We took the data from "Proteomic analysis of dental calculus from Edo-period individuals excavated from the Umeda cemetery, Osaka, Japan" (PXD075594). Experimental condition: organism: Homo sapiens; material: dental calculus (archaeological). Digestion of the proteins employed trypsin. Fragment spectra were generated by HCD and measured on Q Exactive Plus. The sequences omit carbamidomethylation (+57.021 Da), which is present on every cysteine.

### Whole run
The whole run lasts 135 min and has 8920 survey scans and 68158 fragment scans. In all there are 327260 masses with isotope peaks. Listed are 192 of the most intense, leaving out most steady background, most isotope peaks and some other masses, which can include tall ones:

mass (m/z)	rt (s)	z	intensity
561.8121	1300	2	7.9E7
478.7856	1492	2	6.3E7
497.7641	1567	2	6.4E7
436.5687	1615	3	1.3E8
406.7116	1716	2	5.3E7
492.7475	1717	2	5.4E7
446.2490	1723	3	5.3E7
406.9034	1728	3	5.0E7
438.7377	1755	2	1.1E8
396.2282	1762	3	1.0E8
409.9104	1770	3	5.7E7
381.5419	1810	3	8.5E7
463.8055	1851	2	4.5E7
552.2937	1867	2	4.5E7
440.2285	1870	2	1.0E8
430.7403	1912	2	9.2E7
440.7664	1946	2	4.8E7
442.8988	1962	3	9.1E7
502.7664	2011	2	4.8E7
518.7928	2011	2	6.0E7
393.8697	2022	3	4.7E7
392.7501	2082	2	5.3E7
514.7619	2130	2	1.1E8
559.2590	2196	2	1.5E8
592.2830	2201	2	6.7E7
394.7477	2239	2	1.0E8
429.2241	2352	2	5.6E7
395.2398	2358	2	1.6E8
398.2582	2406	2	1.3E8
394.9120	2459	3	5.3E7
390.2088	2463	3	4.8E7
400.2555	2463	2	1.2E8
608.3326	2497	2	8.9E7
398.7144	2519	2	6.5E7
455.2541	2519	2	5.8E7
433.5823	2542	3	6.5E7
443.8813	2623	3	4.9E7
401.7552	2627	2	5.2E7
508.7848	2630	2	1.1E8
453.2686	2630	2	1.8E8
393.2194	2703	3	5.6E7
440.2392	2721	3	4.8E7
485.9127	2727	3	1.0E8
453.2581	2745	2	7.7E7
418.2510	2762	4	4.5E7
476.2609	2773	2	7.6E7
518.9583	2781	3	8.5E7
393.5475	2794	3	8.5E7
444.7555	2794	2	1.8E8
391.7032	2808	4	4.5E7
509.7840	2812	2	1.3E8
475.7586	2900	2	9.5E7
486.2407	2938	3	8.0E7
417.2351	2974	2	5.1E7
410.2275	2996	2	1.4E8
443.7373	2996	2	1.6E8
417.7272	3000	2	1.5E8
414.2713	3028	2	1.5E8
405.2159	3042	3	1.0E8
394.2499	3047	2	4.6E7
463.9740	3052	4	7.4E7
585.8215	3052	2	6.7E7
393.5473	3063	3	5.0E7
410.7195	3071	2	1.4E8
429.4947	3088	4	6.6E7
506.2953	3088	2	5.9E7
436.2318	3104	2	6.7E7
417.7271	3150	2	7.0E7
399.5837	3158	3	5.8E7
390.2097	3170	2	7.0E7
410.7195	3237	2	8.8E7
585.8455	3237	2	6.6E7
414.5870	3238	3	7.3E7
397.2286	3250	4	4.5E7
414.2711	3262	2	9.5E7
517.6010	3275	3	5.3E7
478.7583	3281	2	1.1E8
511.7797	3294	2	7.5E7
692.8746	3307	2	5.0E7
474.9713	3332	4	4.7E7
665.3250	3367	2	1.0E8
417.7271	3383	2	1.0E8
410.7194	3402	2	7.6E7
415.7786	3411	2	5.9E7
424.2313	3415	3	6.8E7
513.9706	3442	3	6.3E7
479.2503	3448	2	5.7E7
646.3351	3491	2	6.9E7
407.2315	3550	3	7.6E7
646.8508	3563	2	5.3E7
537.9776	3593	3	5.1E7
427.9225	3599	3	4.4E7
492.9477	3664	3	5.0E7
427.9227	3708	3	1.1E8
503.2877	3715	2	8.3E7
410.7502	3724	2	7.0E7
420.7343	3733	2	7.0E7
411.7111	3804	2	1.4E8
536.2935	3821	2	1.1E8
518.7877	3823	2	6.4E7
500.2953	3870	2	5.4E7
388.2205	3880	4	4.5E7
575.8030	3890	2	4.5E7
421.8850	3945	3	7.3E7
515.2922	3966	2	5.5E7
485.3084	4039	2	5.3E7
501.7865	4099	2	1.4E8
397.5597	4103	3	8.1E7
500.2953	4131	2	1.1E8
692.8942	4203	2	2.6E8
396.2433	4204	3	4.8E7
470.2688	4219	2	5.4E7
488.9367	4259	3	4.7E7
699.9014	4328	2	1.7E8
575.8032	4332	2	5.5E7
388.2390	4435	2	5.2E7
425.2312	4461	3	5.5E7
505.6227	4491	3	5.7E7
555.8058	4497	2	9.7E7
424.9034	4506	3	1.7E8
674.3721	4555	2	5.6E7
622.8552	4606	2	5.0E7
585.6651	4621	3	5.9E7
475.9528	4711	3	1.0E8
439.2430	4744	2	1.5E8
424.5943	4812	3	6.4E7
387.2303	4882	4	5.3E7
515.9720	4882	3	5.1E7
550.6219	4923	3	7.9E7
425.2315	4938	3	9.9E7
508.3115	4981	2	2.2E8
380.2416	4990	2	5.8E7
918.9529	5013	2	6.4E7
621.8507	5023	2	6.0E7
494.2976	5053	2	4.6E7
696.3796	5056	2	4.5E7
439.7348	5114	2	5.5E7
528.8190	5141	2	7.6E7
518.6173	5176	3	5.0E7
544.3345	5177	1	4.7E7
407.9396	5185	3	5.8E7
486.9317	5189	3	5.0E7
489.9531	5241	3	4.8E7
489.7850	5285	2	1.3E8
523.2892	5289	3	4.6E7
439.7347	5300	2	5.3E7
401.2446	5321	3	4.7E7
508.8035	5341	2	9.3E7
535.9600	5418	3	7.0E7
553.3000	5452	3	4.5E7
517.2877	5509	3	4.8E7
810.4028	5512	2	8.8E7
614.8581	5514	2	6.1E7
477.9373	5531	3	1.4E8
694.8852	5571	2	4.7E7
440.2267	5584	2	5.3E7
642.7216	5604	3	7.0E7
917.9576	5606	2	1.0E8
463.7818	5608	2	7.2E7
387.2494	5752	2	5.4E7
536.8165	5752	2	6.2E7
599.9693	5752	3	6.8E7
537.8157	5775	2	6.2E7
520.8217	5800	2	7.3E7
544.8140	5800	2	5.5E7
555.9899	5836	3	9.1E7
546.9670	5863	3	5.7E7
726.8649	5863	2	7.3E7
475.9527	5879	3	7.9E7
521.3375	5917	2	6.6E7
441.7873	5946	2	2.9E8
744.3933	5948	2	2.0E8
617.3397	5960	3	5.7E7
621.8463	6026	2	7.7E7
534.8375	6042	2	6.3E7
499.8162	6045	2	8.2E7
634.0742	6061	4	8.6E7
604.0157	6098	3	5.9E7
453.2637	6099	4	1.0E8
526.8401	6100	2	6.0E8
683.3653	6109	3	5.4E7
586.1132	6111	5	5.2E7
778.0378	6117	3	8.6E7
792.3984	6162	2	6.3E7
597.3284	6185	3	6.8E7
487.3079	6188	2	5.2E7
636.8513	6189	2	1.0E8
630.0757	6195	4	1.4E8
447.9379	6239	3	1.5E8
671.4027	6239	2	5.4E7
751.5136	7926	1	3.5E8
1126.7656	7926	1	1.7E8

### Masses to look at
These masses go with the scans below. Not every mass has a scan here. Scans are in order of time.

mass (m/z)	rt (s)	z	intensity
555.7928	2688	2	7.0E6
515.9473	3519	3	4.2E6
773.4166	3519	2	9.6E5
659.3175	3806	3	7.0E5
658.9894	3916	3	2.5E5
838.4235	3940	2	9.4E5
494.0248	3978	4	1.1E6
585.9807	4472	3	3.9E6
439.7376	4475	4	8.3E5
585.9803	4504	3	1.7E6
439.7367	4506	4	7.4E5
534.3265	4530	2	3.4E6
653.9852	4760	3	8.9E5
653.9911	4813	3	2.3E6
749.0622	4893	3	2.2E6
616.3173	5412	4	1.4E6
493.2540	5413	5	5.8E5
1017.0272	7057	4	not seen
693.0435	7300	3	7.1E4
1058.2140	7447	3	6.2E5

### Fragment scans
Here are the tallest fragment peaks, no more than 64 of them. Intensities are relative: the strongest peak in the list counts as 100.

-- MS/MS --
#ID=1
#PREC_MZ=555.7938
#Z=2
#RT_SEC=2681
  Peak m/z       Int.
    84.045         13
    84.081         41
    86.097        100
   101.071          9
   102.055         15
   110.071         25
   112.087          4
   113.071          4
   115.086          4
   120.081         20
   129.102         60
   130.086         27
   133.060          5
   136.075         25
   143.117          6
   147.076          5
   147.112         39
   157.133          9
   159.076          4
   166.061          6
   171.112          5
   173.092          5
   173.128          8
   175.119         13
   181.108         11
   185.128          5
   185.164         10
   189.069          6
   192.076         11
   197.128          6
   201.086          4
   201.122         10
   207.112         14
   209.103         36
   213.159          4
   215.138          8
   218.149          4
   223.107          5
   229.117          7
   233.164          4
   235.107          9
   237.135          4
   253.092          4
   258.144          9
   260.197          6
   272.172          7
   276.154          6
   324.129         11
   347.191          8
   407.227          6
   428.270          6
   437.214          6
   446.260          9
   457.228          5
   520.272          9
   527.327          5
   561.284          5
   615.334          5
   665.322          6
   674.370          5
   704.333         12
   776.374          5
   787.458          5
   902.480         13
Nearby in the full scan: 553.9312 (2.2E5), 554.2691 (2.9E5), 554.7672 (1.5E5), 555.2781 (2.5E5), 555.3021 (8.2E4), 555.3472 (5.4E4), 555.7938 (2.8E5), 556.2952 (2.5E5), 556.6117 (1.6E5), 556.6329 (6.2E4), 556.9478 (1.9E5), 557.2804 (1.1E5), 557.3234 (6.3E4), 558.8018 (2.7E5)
Interpretation: AHDIIDVAEK, confident
Annotated peaks: immonium L/I = 86.097 | y1-H2O = 129.102 | immonium K-NH3 = 84.081 | y1 = 147.112 | b2 = 209.103 | y1-NH3 = 130.086 | immonium H = 110.071 | immonium E = 102.055 | immonium E-H2O = 84.045 | y8 = 902.480 | b3 = 324.129 | a2 = 181.108 | internal-DI-CO = 201.122 | y2-H2O = 258.144 | y9^2 = 520.272 | y4 = 446.260 | y3 = 347.191 | internal-DI = 229.117 | y2 = 276.154 | b6 = 665.322 | b4 = 437.214 | internal-VA-CO = 143.117 | internal-VA = 171.112 | y5 = 561.284 | y6 = 674.370 | internal-DIID = 457.228 | y7 = 787.458 | internal-AE-CO = 173.092 | internal-AE = 201.086 | internal-HD = 253.092

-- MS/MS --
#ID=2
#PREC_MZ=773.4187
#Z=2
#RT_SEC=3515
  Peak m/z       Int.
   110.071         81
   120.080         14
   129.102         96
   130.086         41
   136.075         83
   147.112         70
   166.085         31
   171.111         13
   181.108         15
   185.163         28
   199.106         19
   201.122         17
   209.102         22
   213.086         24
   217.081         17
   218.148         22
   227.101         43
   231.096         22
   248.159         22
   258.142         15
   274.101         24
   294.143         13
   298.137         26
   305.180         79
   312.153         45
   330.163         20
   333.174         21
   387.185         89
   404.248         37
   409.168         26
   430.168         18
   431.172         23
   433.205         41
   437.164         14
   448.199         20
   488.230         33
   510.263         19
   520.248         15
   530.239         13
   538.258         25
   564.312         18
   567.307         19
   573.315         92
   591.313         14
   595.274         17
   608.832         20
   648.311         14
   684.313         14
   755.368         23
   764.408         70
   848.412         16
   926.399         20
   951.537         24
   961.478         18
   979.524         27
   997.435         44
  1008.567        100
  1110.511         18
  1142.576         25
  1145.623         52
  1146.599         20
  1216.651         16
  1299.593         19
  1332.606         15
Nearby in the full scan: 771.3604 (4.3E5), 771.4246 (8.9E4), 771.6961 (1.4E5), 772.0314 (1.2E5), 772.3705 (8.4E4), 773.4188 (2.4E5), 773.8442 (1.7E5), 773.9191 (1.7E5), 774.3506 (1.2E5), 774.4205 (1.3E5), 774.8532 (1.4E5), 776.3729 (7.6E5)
Interpretation: ETVAHGGTILYVGTK, confident
Annotated peaks: y10 = 1008.567 | y1-H2O = 129.102 | y11^2 = 573.315 | immonium Y = 136.075 | immonium H = 110.071 | y3 = 305.180 | prec-H2O^2 = 764.408 | y1 = 147.112 | y11 = 1145.623 | b3-H2O = 312.153 | y1-NH3 = 130.086 | y4 = 404.248 | b5 = 538.258 | b11 = 1142.576 | y9 = 951.537 | b2-H2O = 213.086 | b2 = 231.096 | internal-AH = 209.102 | y2 = 248.159 | y12^2 = 608.832 | b3 = 330.163 | y5 = 567.307 | a5 = 510.263 | y11-H2O^2 = 564.312 | b6 = 595.274 | internal-TV = 201.122 | y12 = 1216.651 | b9-H2O = 848.412 | internal-VGT = 258.142 | b5-H2O = 520.248 | internal-AH-CO = 181.108 | internal-VA = 171.111
Looks chimeric with: SEGYIADYTVDDAK (2+), giving b2 = 217.081 | y2 = 218.148 | b3 = 274.101 | y3 = 333.174 | b4 = 437.164 | y4 = 448.199 | y6 = 648.311 | y8 = 926.399 | y9 = 997.435

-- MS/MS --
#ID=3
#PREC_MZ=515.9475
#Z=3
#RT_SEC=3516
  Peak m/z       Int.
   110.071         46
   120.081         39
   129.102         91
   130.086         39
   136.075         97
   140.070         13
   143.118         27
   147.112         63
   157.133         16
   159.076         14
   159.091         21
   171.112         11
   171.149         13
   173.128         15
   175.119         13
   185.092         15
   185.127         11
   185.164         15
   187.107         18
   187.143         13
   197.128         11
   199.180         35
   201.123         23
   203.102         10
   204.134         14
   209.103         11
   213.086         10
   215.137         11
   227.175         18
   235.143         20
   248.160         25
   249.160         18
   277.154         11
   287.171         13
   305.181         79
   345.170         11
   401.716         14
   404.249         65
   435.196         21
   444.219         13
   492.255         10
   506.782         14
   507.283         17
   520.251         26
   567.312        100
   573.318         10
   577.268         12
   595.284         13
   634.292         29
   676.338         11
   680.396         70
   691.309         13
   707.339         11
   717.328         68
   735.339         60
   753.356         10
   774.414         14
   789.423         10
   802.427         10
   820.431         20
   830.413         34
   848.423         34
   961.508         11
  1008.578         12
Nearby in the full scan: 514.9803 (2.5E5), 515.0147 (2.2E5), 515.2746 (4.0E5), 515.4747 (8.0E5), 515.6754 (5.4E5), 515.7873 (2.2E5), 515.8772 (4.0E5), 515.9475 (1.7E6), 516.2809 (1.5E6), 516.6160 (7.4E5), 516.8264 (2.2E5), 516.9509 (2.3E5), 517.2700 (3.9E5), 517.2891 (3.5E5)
The same neutral mass as scan 2, at another charge and at about the same time. The peaks in common include scan 2's b6, y1, y2, y3, y4, y5, y10 and y11^2.
Interpretation: ETVAHGGTILYVGTK, confident
Annotated peaks: y5 = 567.312 | immonium Y = 136.075 | y1-H2O = 129.102 | y3 = 305.181 | y6 = 680.396 | y4 = 404.249 | y1 = 147.112 | b8-H2O = 735.339 | immonium H = 110.071 | y1-NH3 = 130.086 | internal-IL-CO = 199.180 | b9-H2O = 848.423 | b7-H2O = 634.292 | internal-VA-CO = 143.118 | b5-H2O = 520.251 | y2 = 248.160 | internal-TV = 201.123 | internal-IL = 227.175 | internal-LY-CO = 249.160 | internal-TV-CO = 173.128 | internal-GT = 159.076 | internal-TI-CO = 187.143 | y3-H2O = 287.171 | b6 = 595.284 | b6-H2O = 577.268 | y10 = 1008.578 | internal-AH = 209.103 | internal-TI = 215.137 | internal-LY = 277.154 | internal-VA = 171.112 | internal-TI-H2O = 197.128 | b10-H2O = 961.508 | y11^2 = 573.318 | a2 = 203.102 | b8 = 753.356 | b2-H2O = 213.086

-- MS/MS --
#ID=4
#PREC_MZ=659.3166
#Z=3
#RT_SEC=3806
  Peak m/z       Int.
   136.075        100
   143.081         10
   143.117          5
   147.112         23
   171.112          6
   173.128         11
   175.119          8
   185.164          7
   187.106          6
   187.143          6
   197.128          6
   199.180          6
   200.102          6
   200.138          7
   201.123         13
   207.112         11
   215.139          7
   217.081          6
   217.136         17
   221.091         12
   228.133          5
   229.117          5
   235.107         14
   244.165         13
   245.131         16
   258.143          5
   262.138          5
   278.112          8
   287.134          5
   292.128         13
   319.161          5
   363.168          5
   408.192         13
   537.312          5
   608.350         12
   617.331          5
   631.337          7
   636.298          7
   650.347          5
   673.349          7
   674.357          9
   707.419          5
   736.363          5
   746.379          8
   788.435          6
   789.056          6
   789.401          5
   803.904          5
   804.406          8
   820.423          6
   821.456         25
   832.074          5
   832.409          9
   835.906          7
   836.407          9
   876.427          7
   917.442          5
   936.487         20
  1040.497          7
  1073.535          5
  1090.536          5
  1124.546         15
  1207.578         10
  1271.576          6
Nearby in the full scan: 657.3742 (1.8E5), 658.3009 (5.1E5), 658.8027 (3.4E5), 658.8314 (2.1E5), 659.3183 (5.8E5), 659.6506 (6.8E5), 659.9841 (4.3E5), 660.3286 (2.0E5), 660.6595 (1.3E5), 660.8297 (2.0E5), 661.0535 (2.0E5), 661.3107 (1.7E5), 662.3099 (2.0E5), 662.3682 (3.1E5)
Interpretation: AAYGAASIM[Oxidation]GMN[Deamidated]NVAYRAK, fairly confident
Annotated peaks: immonium Y = 136.075 | y7 = 821.456 | y1 = 147.112 | y8 = 936.487 | y10 = 1124.546 | internal-AY = 235.107 | y2-NH3 = 201.123 | internal-AYG = 292.128 | internal-YG = 221.091 | y5 = 608.350 | internal-AY-CO = 207.112 | b2 = 143.081 | y16^2 M+1 = 836.407 | y16-CH4SO^2 M+1 = 804.406 | y2-H2O = 200.138 | y11^2 = 636.298 | y16^2 = 835.906 | y11 = 1271.576 | internal-VA = 171.112 | internal-GAA = 200.102 | y4 = 537.312 | y6 = 707.419 | b4 = 363.168 | y13^2 = 736.363 | y16-CH4SO^2 = 803.904 | internal-GAAS = 287.134 | internal-VA-CO = 143.117 | y17^2 = 917.442

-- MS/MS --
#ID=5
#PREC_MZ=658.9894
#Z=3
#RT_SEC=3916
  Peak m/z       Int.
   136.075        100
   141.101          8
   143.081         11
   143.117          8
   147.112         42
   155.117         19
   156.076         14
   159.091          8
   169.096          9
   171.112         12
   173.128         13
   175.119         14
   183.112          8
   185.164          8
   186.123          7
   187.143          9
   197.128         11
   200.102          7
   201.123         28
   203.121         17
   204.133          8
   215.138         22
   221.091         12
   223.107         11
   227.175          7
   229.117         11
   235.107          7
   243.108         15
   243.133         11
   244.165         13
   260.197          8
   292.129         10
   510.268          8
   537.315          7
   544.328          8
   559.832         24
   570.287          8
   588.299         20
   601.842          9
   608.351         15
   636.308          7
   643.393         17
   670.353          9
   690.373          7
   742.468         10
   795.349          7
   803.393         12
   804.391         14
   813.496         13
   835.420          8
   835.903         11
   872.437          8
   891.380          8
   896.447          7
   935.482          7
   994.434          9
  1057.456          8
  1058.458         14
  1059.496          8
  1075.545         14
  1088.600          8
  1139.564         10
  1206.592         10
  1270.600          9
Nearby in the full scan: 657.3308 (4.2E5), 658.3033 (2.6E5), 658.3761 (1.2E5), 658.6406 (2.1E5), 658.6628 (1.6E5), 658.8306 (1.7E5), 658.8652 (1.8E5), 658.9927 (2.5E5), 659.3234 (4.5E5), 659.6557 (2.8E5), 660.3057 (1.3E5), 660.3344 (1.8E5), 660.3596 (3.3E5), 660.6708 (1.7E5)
Relative to scan 4, this peptide measures about 0.98 Da lighter. The peaks in common include that scan's b2, y1, y4 and y5. Shifted by that mass, divided by the ion's charge: scan 4's y11 to 1270.600, y16^2 to 835.420.
Interpretation: AAYGAASIMGM[Oxidation]NNVAYRAK, fairly confident
Annotated peaks: immonium Y = 136.075 | y1 = 147.112 | y2-NH3 = 201.123 | y5 = 608.351 | b2 = 143.081 | internal-AYG = 292.129 | y10 = 1139.564 | y11 = 1270.600 | y10^2 = 570.287 | y16^2 = 835.420 | internal-GAA = 200.102 | y4 = 537.315

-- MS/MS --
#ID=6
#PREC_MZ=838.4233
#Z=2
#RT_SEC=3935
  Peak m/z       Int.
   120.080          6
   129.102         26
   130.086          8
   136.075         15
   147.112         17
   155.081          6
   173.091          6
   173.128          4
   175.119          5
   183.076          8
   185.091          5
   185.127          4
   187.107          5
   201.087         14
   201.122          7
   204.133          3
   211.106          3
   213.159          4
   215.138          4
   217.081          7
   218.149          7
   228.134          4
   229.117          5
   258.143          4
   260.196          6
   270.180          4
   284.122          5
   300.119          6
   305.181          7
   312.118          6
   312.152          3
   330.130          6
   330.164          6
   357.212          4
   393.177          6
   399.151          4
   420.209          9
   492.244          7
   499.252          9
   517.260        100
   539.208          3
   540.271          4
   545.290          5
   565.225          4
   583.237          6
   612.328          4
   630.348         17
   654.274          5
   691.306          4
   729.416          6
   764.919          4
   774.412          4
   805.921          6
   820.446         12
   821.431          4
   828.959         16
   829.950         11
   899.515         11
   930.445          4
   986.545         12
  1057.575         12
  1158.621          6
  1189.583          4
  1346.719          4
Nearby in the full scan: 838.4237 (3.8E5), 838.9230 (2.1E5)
Interpretation: EAESTTASGLVIPDSAK, confident
Annotated peaks: y5 = 517.260 | y1-H2O = 129.102 | y6 = 630.348 | y1 = 147.112 | b2 = 201.087 | y11 = 1057.575 | y10 = 986.545 | y9 = 899.515 | y4 = 420.209 | y5-H2O = 499.252 | b2-H2O = 183.076 | y1-NH3 = 130.086 | y2-NH3 = 201.122 | y3 = 305.181 | y2 = 218.149 | internal-ES = 217.081 | y12 = 1158.621 | a2 = 173.091 | internal-PDS = 300.119 | b3 = 330.130 | b3-H2O = 312.118 | y7 = 729.416 | internal-GLV = 270.180 | internal-LV = 213.159 | internal-SGL = 258.143 | y6-H2O = 612.328 | y14 = 1346.719 | b4-H2O = 399.151 | internal-SGLV = 357.212

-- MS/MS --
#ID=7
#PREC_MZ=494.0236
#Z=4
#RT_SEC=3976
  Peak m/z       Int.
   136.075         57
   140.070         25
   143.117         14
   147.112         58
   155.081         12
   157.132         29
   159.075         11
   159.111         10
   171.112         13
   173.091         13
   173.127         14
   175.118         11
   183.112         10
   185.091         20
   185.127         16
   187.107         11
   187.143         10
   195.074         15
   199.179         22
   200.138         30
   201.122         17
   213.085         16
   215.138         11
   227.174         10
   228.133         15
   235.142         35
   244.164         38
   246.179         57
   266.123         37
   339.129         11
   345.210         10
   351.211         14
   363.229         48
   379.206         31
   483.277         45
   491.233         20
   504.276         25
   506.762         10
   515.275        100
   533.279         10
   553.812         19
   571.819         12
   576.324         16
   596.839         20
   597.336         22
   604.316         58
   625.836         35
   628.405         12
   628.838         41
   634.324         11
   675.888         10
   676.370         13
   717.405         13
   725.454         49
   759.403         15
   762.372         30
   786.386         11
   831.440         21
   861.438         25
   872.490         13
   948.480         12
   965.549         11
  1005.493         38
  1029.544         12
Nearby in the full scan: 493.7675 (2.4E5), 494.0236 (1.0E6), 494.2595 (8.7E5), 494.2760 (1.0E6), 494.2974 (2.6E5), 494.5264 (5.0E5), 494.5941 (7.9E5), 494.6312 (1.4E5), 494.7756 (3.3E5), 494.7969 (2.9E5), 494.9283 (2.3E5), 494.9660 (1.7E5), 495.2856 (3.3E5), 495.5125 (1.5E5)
Interpretation: AGHIPGAINIPTRSVMNPK, confident
Annotated peaks: y9^2 = 515.275 | b7 = 604.316 | y1 = 147.112 | y11^2 = 628.838 | y2 = 244.164 | b3 = 266.123 | b4 = 379.206 | b9 = 831.440 | a7 = 576.324 | a4 = 351.211 | y12-H2O^2 = 676.370 | b8 = 717.405 | b12^2 = 571.819 | y9 = 1029.544 | y9-NH3^2 = 506.762 | b6 = 533.279

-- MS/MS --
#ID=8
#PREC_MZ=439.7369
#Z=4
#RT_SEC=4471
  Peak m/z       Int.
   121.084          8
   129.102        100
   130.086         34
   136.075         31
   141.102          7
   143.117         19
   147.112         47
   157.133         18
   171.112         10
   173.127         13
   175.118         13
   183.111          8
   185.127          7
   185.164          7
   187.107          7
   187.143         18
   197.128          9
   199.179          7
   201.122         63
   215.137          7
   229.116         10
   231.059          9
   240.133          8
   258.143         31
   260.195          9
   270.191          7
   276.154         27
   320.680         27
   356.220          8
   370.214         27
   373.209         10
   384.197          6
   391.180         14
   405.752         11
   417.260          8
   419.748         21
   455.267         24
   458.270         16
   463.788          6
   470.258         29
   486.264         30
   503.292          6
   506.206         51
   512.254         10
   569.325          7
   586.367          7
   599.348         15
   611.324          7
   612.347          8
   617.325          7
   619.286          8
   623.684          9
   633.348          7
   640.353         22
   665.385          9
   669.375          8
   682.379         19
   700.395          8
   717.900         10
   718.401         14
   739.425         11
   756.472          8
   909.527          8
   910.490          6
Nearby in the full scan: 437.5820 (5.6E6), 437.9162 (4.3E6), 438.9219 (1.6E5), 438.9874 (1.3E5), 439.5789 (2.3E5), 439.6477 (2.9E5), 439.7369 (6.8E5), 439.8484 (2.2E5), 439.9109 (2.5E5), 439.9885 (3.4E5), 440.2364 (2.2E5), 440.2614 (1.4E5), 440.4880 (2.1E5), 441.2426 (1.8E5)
Interpretation: KVFGAHVVAIDIN[Deamidated]DEK, confident
Annotated peaks: y1-H2O = 129.102 | y4 = 506.206 | y1 = 147.112 | y1-NH3 = 130.086 | y2-H2O = 258.143 | b5-NH3 = 486.264 | b7^2 = 370.214 | b6^2 = 320.680 | y2 = 276.154 | b9^2 = 455.267 | b6 = 640.353 | b8^2 = 419.748 | y3 = 391.180 | b7 = 739.425 | y5 = 619.286 | b9 = 909.527 | b11^2 = 569.325 | b5 = 503.292

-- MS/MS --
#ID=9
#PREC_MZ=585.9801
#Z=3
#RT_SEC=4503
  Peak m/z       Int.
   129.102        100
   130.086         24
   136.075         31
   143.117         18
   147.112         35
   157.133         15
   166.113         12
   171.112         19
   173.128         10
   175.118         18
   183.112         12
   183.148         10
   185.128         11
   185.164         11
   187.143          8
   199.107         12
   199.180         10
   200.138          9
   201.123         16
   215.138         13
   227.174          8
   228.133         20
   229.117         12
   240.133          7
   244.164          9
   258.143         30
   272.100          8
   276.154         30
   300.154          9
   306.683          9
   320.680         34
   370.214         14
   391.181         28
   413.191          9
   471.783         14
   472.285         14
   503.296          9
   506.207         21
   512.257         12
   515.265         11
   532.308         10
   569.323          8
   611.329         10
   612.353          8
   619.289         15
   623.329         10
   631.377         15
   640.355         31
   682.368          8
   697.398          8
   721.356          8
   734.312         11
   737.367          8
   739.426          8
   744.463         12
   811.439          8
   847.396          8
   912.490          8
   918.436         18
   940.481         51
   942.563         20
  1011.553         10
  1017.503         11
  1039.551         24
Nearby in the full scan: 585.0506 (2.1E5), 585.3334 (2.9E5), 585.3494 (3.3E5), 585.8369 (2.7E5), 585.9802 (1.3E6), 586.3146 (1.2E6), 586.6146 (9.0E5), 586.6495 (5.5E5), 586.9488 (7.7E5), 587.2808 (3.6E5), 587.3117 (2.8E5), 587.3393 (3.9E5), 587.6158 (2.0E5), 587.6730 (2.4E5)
The same neutral mass as scan 8, in a different charge state. Shared peaks include that scan's b7, b7^2, b11^2, y1, y2, y3, y4 and y5.
Interpretation: KVFGAHVVAIDIN[Deamidated]DEK, confident
Annotated peaks: y1-H2O = 129.102 | y1 = 147.112 | b6^2 = 320.680 | b6 = 640.355 | y2-H2O = 258.143 | y2 = 276.154 | y3 = 391.181 | y1-NH3 = 130.086 | y4 = 506.207 | y8 = 918.436 | y5 = 619.289 | b7^2 = 370.214 | y9 = 1017.503 | y6 = 734.312 | b6-NH3 = 623.329 | b5 = 503.296 | internal-AID = 300.154 | internal-FGAH = 413.191 | y7 = 847.396 | b11^2 = 569.323 | b7 = 739.426

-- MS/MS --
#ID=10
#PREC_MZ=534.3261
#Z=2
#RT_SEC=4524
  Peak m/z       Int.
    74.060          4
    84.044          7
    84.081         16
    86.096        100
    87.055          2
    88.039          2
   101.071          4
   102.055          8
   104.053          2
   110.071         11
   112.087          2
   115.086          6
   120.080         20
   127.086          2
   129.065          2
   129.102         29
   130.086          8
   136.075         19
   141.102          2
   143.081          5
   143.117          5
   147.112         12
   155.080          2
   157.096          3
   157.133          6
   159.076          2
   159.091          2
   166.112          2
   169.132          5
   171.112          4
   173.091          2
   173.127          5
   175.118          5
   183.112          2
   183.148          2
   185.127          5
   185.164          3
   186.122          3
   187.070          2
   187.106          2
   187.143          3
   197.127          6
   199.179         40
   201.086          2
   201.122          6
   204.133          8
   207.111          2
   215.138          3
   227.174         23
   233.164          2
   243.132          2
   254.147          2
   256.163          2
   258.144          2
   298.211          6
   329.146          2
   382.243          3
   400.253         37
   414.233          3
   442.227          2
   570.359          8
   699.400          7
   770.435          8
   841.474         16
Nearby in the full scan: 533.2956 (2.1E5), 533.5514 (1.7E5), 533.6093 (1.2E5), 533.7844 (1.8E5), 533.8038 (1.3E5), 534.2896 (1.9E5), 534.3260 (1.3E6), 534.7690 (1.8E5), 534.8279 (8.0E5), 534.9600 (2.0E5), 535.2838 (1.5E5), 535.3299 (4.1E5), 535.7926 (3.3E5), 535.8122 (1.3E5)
Interpretation: LLAAEGLPVGK, confident
Annotated peaks: immonium L/I = 86.096 | a2 = 199.179 | y4 = 400.253 | y1-H2O = 129.102 | b2 = 227.174 | immonium K-NH3 = 84.081 | y9 = 841.474 | y1 = 147.112 | y8 = 770.435 | y1-NH3 = 130.086 | y6 = 570.359 | y2 = 204.133 | immonium E = 102.055 | y7 = 699.400 | immonium E-H2O = 84.044 | b3 = 298.211 | internal-LA-CO = 157.133 | internal-PV = 197.127 | internal-AA-CO = 115.086 | internal-GL-CO = 143.117 | internal-PV-CO = 169.132 | internal-LA = 185.127 | internal-AA = 143.081 | internal-GL = 171.112 | internal-VG = 157.096 | y2-H2O = 186.122 | y4-H2O = 382.243 | internal-EG = 187.070 | internal-EG-CO = 159.076 | y2-NH3 = 187.106 | internal-AE = 201.086 | internal-PVG = 254.147 | internal-AE-CO = 173.091 | internal-AAEG = 329.146 | internal-LAA = 256.163

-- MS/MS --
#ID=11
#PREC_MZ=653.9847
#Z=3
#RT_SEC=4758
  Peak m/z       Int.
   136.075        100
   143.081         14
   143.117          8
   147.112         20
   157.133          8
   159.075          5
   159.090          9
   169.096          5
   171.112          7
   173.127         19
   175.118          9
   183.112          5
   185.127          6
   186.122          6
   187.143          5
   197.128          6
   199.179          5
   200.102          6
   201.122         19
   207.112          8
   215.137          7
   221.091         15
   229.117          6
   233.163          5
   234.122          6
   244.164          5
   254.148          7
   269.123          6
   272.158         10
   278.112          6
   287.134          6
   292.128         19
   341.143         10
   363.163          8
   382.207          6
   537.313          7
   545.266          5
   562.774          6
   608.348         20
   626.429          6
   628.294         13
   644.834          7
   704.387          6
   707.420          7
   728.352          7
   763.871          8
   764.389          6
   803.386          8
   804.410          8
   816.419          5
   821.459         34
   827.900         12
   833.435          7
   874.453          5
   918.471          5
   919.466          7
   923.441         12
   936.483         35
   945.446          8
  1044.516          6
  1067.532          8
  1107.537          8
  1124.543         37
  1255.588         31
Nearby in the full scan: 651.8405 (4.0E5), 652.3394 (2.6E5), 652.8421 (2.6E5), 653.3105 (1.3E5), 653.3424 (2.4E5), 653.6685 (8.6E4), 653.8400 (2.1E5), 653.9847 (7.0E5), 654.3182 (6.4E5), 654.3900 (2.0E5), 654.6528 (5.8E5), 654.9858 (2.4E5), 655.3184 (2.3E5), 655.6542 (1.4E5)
Compared with scan 4, this peptide measures about 16.00 Da lighter. The peaks in common include scan 4's b4, y1, y4, y5, y6, y7, y8 and y10. Moved by the same mass, divided by the ion's charge: that scan's y11 to 1255.588, y11^2 to 628.294, y13^2 to 728.352, y16^2 to 827.900.
Interpretation: AAYGAASIMGMN[Deamidated]NVAYRAK, fairly confident
Annotated peaks: immonium Y = 136.075 | y10 = 1124.543 | y8 = 936.483 | y7 = 821.459 | y11 = 1255.588 | y1 = 147.112 | y5 = 608.348 | y2-NH3 = 201.122 | internal-AYG = 292.128 | internal-YG = 221.091 | b2 = 143.081 | y11^2 = 628.294 | y16^2 = 827.900 | internal-ASI = 272.158 | y9 = 1067.532 | internal-VA-CO = 143.117 | b4 = 363.163 | y14^2 = 763.871 | y6 = 707.420 | y8-NH3 = 919.466 | y13^2 = 728.352 | internal-ASI-H2O = 254.148 | internal-VA = 171.112 | y4 = 537.313 | y10^2 = 562.774 | internal-GAAS = 287.134 | internal-GAA = 200.102 | internal-AS = 159.075

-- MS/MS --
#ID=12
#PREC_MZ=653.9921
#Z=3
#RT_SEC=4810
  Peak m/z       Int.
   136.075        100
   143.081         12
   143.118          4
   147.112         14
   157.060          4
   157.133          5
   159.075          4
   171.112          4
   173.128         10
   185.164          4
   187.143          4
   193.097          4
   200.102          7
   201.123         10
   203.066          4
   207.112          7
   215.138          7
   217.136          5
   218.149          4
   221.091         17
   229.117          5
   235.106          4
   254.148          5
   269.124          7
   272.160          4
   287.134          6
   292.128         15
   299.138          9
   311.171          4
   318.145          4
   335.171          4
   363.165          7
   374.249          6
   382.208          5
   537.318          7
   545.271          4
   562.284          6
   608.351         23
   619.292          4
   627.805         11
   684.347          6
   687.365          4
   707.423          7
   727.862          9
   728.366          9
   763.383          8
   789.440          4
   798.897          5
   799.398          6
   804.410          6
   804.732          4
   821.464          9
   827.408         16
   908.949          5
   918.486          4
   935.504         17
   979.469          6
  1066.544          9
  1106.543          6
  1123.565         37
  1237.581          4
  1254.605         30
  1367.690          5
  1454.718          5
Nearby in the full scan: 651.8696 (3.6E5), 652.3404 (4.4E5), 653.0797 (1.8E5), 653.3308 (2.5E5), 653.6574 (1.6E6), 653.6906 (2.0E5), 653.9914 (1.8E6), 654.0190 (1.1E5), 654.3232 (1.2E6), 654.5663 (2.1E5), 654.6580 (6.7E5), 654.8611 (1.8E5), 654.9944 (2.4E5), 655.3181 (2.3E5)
Interpretation: AAYGAASIMGMNNVAYRAK via the M+1 peak, confident
Annotated peaks: immonium Y = 136.075 | y10 = 1123.565 | y11 = 1254.605 | y5 = 608.351 | y8 = 935.504 | internal-YG = 221.091 | y16^2 = 827.408 | internal-AYG = 292.128 | y1 = 147.112 | b2 = 143.081 | y11^2 = 627.805 | y2-NH3 = 201.123 | y13^2 M+1 = 728.366 | y13^2 = 727.862 | y7 = 821.464 | y9 = 1066.544 | y14^2 = 763.383 | y4 = 537.318 | internal-AY-CO = 207.112 | internal-GAA = 200.102 | b4 = 363.165 | y6 = 707.423 | y10-NH3 = 1106.543 | y15^2 M+1 = 799.398 | y3 = 374.249 | y12^2 = 684.347 | internal-GAAS = 287.134 | y10^2 = 562.284 | y12 = 1367.690 | y15^2 = 798.897 | internal-ASI-H2O = 254.148 | y17^2 = 908.949 | y13 = 1454.718 | internal-YG-CO = 193.097 | y8-NH3 = 918.486 | internal-VA-CO = 143.118 | y2 = 218.149 | internal-ASI = 272.160 | y11-NH3 = 1237.581 | internal-AY = 235.106 | y11-NH3^2 = 619.292 | internal-VA = 171.112 | internal-AS = 159.075 | a4 = 335.171

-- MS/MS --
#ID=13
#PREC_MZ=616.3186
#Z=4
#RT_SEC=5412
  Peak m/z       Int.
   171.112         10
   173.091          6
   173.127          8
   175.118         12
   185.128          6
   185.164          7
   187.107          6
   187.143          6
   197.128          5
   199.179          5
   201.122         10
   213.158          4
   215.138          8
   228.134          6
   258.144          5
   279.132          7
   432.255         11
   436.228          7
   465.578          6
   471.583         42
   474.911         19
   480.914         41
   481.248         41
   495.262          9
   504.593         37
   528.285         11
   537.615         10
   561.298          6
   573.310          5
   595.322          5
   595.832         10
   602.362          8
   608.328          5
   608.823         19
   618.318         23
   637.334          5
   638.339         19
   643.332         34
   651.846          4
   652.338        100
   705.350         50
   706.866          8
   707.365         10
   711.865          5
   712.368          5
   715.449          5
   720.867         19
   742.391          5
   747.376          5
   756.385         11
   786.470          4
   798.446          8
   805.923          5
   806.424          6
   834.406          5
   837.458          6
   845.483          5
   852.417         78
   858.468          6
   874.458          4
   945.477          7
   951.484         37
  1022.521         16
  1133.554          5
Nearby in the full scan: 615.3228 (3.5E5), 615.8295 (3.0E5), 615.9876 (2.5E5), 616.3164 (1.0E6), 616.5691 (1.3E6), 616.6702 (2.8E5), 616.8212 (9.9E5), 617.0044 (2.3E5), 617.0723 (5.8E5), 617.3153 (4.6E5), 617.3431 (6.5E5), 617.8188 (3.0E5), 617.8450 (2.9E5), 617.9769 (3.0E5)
Interpretation: ERGAERVLAYASHAVFSGEAVSR, confident
Annotated peaks: b12^2 = 652.338 | y8 = 852.417 | y7 = 705.350 | b13^3 M+1 = 481.248 | b13^3 = 480.914 | b14^3 = 504.593 | y9 = 951.484 | b12-H2O^2 = 643.332 | y6 = 618.318 | b11^2 = 608.823 | b13^2 = 720.867 | y10 = 1022.521 | y1 = 175.118 | y4 = 432.255 | b14^2 = 756.385 | y20^3 = 707.365 | b15^3 = 537.615 | internal-AV = 171.112 | internal-VL-CO = 185.164 | internal-LA = 185.128 | b15^2 M+1 = 806.424 | internal-VS = 187.107 | y5 = 561.298 | y8-H2O = 834.406 | b13-H2O^2 M+1 = 712.368 | b14-H2O^2 = 747.376 | internal-AVS = 258.144 | b15^2 = 805.923 | b13-H2O^2 = 711.865 | internal-VL = 213.158

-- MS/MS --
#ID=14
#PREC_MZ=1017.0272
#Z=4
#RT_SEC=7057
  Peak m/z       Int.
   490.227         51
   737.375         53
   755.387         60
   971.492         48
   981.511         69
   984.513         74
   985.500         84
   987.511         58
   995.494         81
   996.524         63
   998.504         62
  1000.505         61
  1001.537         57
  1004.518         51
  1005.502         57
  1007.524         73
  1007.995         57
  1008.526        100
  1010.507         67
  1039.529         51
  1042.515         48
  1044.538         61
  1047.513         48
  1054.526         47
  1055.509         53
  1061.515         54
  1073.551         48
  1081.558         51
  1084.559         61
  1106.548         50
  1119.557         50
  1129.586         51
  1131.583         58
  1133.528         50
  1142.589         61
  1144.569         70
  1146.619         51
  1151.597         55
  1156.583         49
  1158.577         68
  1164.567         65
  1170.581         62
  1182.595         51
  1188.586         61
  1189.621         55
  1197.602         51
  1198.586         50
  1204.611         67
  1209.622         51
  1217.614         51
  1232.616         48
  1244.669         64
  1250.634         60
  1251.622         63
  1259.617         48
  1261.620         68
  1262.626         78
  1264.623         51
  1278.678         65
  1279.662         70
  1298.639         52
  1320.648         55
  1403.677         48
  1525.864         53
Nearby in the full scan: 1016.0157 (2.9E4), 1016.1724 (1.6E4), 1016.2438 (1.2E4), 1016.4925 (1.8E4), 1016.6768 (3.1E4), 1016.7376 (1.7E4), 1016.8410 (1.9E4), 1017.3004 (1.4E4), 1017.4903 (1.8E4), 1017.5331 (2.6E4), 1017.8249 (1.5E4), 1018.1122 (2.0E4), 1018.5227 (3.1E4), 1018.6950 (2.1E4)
Interpretation: unknown

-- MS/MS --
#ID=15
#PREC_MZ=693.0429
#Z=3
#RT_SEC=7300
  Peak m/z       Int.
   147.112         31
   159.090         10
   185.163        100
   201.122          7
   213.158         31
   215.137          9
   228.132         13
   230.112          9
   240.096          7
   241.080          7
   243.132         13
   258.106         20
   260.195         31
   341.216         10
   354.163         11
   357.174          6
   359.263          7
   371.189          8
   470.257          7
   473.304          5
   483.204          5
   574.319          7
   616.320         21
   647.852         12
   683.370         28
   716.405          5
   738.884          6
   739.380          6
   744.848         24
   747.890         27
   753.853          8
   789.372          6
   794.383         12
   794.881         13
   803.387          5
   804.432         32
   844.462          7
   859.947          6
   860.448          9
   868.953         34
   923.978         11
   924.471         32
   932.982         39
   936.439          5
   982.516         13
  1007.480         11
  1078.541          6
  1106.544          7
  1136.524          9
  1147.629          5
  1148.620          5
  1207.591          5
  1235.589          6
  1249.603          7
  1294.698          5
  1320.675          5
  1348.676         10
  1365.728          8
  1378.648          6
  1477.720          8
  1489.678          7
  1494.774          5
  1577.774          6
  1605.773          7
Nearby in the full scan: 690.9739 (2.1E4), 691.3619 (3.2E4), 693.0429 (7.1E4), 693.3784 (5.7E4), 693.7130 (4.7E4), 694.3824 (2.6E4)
Interpretation: IVQELEAFFRGAGWNVIK, confident
Annotated peaks: a2 = 185.163 | y16^2 = 932.982 | y15^2 = 868.953 | y14^2 = 804.432 | y16-NH3^2 = 924.471 | b2 = 213.158 | y2 = 260.195 | y1 = 147.112 | y12^2 = 683.370 | y13^2 = 747.890 | internal-QE = 258.106 | internal-EL = 243.132 | internal-VQ = 228.132 | y17^2 = 982.516 | y11^2 = 647.852 | y16-H2O^2 = 923.978 | immonium W = 159.090 | b3 = 341.216 | internal-EL-CO = 215.137 | y15-NH3^2 = 860.448 | internal-QE-CO = 230.112 | y12 = 1365.728 | internal-QEL = 371.189 | internal-QE-H2O = 240.096 | y3 = 359.263 | y8 = 844.462 | y10^2 = 574.319 | b4 = 470.257 | y15-H2O^2 = 859.947 | y13-NH3^2 = 739.380 | internal-VQE = 357.174 | y13-H2O^2 = 738.884 | y4 = 473.304 | y6 = 716.405 | y11 = 1294.698 | y13 = 1494.774 | y10 = 1147.629

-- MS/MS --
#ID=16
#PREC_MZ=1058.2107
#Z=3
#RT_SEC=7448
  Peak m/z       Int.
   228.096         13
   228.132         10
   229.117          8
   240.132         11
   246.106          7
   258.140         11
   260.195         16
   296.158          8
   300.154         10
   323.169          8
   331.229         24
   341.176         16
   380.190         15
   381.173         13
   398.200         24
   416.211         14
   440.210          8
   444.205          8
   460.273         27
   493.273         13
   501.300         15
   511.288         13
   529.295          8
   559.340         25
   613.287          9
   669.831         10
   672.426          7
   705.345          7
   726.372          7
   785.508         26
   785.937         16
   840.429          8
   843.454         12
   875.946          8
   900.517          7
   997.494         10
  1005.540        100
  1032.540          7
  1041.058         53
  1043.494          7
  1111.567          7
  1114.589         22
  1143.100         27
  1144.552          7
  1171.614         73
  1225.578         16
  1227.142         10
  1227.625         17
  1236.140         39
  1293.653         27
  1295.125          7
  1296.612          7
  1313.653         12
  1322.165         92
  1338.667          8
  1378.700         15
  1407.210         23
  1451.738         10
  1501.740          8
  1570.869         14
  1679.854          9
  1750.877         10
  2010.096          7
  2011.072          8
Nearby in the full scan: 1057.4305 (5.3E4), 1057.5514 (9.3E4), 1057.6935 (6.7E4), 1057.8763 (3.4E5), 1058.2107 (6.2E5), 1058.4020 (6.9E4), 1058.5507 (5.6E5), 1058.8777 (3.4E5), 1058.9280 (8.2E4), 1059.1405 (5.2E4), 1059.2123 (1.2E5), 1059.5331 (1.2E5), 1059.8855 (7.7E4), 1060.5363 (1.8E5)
Interpretation: GLSTGLGDEGGFAPNLDSNREALDLIVEAIK via the M+1 peak, confident
Annotated peaks: y18^2 = 1005.540 | y25^2 = 1322.165 | y22^2 = 1171.614 | y19^2 = 1041.058 | y23^2 = 1236.140 | y21^2 = 1143.100 | y24^2 = 1293.653 | y4 = 460.273 | y7 = 785.508 | y5 = 559.340 | y3 = 331.229 | b5-H2O = 398.200 | y27^2 = 1407.210 | y20^2 = 1114.589 | y23-NH3^2 = 1227.625 | y2 = 260.195 | b4-H2O = 341.176 | y14^2 = 785.937 | y26^2 = 1378.700 | a6 = 501.300 | y14 = 1570.869 | b5 = 416.211 | b6-H2O = 511.288 | internal-STG-H2O = 228.096 | y25-NH3^2 = 1313.653 | y15^2 = 843.454 | b3-H2O = 240.132 | b3 = 258.140 | internal-ALD = 300.154 | internal-NL = 228.132 | internal-LD = 229.117 | b6 = 529.295 | internal-PNLD = 440.210 | internal-STG = 246.106 | y6 = 672.426 | y19-NH3^2 = 1032.540

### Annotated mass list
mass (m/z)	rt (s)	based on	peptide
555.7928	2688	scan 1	AHDIIDVAEK
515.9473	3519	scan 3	ETVAHGGTILYVGTK
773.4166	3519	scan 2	ETVAHGGTILYVGTK
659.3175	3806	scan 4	AAYGAASIM[Oxidation]GMN[Deamidated]NVAYRAK
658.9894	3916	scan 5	AAYGAASIMGM[Oxidation]NNVAYRAK
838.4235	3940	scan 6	EAESTTASGLVIPDSAK
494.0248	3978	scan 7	AGHIPGAINIPTRSVMNPK
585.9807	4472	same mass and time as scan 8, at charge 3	KVFGAHVVAIDIN[Deamidated]DEK
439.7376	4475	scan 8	KVFGAHVVAIDIN[Deamidated]DEK
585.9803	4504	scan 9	KVFGAHVVAIDIN[Deamidated]DEK
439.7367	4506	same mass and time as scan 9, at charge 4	KVFGAHVVAIDIN[Deamidated]DEK
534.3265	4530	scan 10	LLAAEGLPVGK
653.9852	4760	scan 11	AAYGAASIMGMN[Deamidated]NVAYRAK
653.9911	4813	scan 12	AAYGAASIMGMNNVAYRAK via the M+1 peak
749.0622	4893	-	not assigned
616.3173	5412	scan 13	ERGAERVLAYASHAVFSGEAVSR
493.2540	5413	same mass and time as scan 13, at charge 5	ERGAERVLAYASHAVFSGEAVSR
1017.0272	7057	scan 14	not assigned
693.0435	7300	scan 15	IVQELEAFFRGAGWNVIK
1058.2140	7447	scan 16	GLSTGLGDEGGFAPNLDSNREALDLIVEAIK via the M+1 peak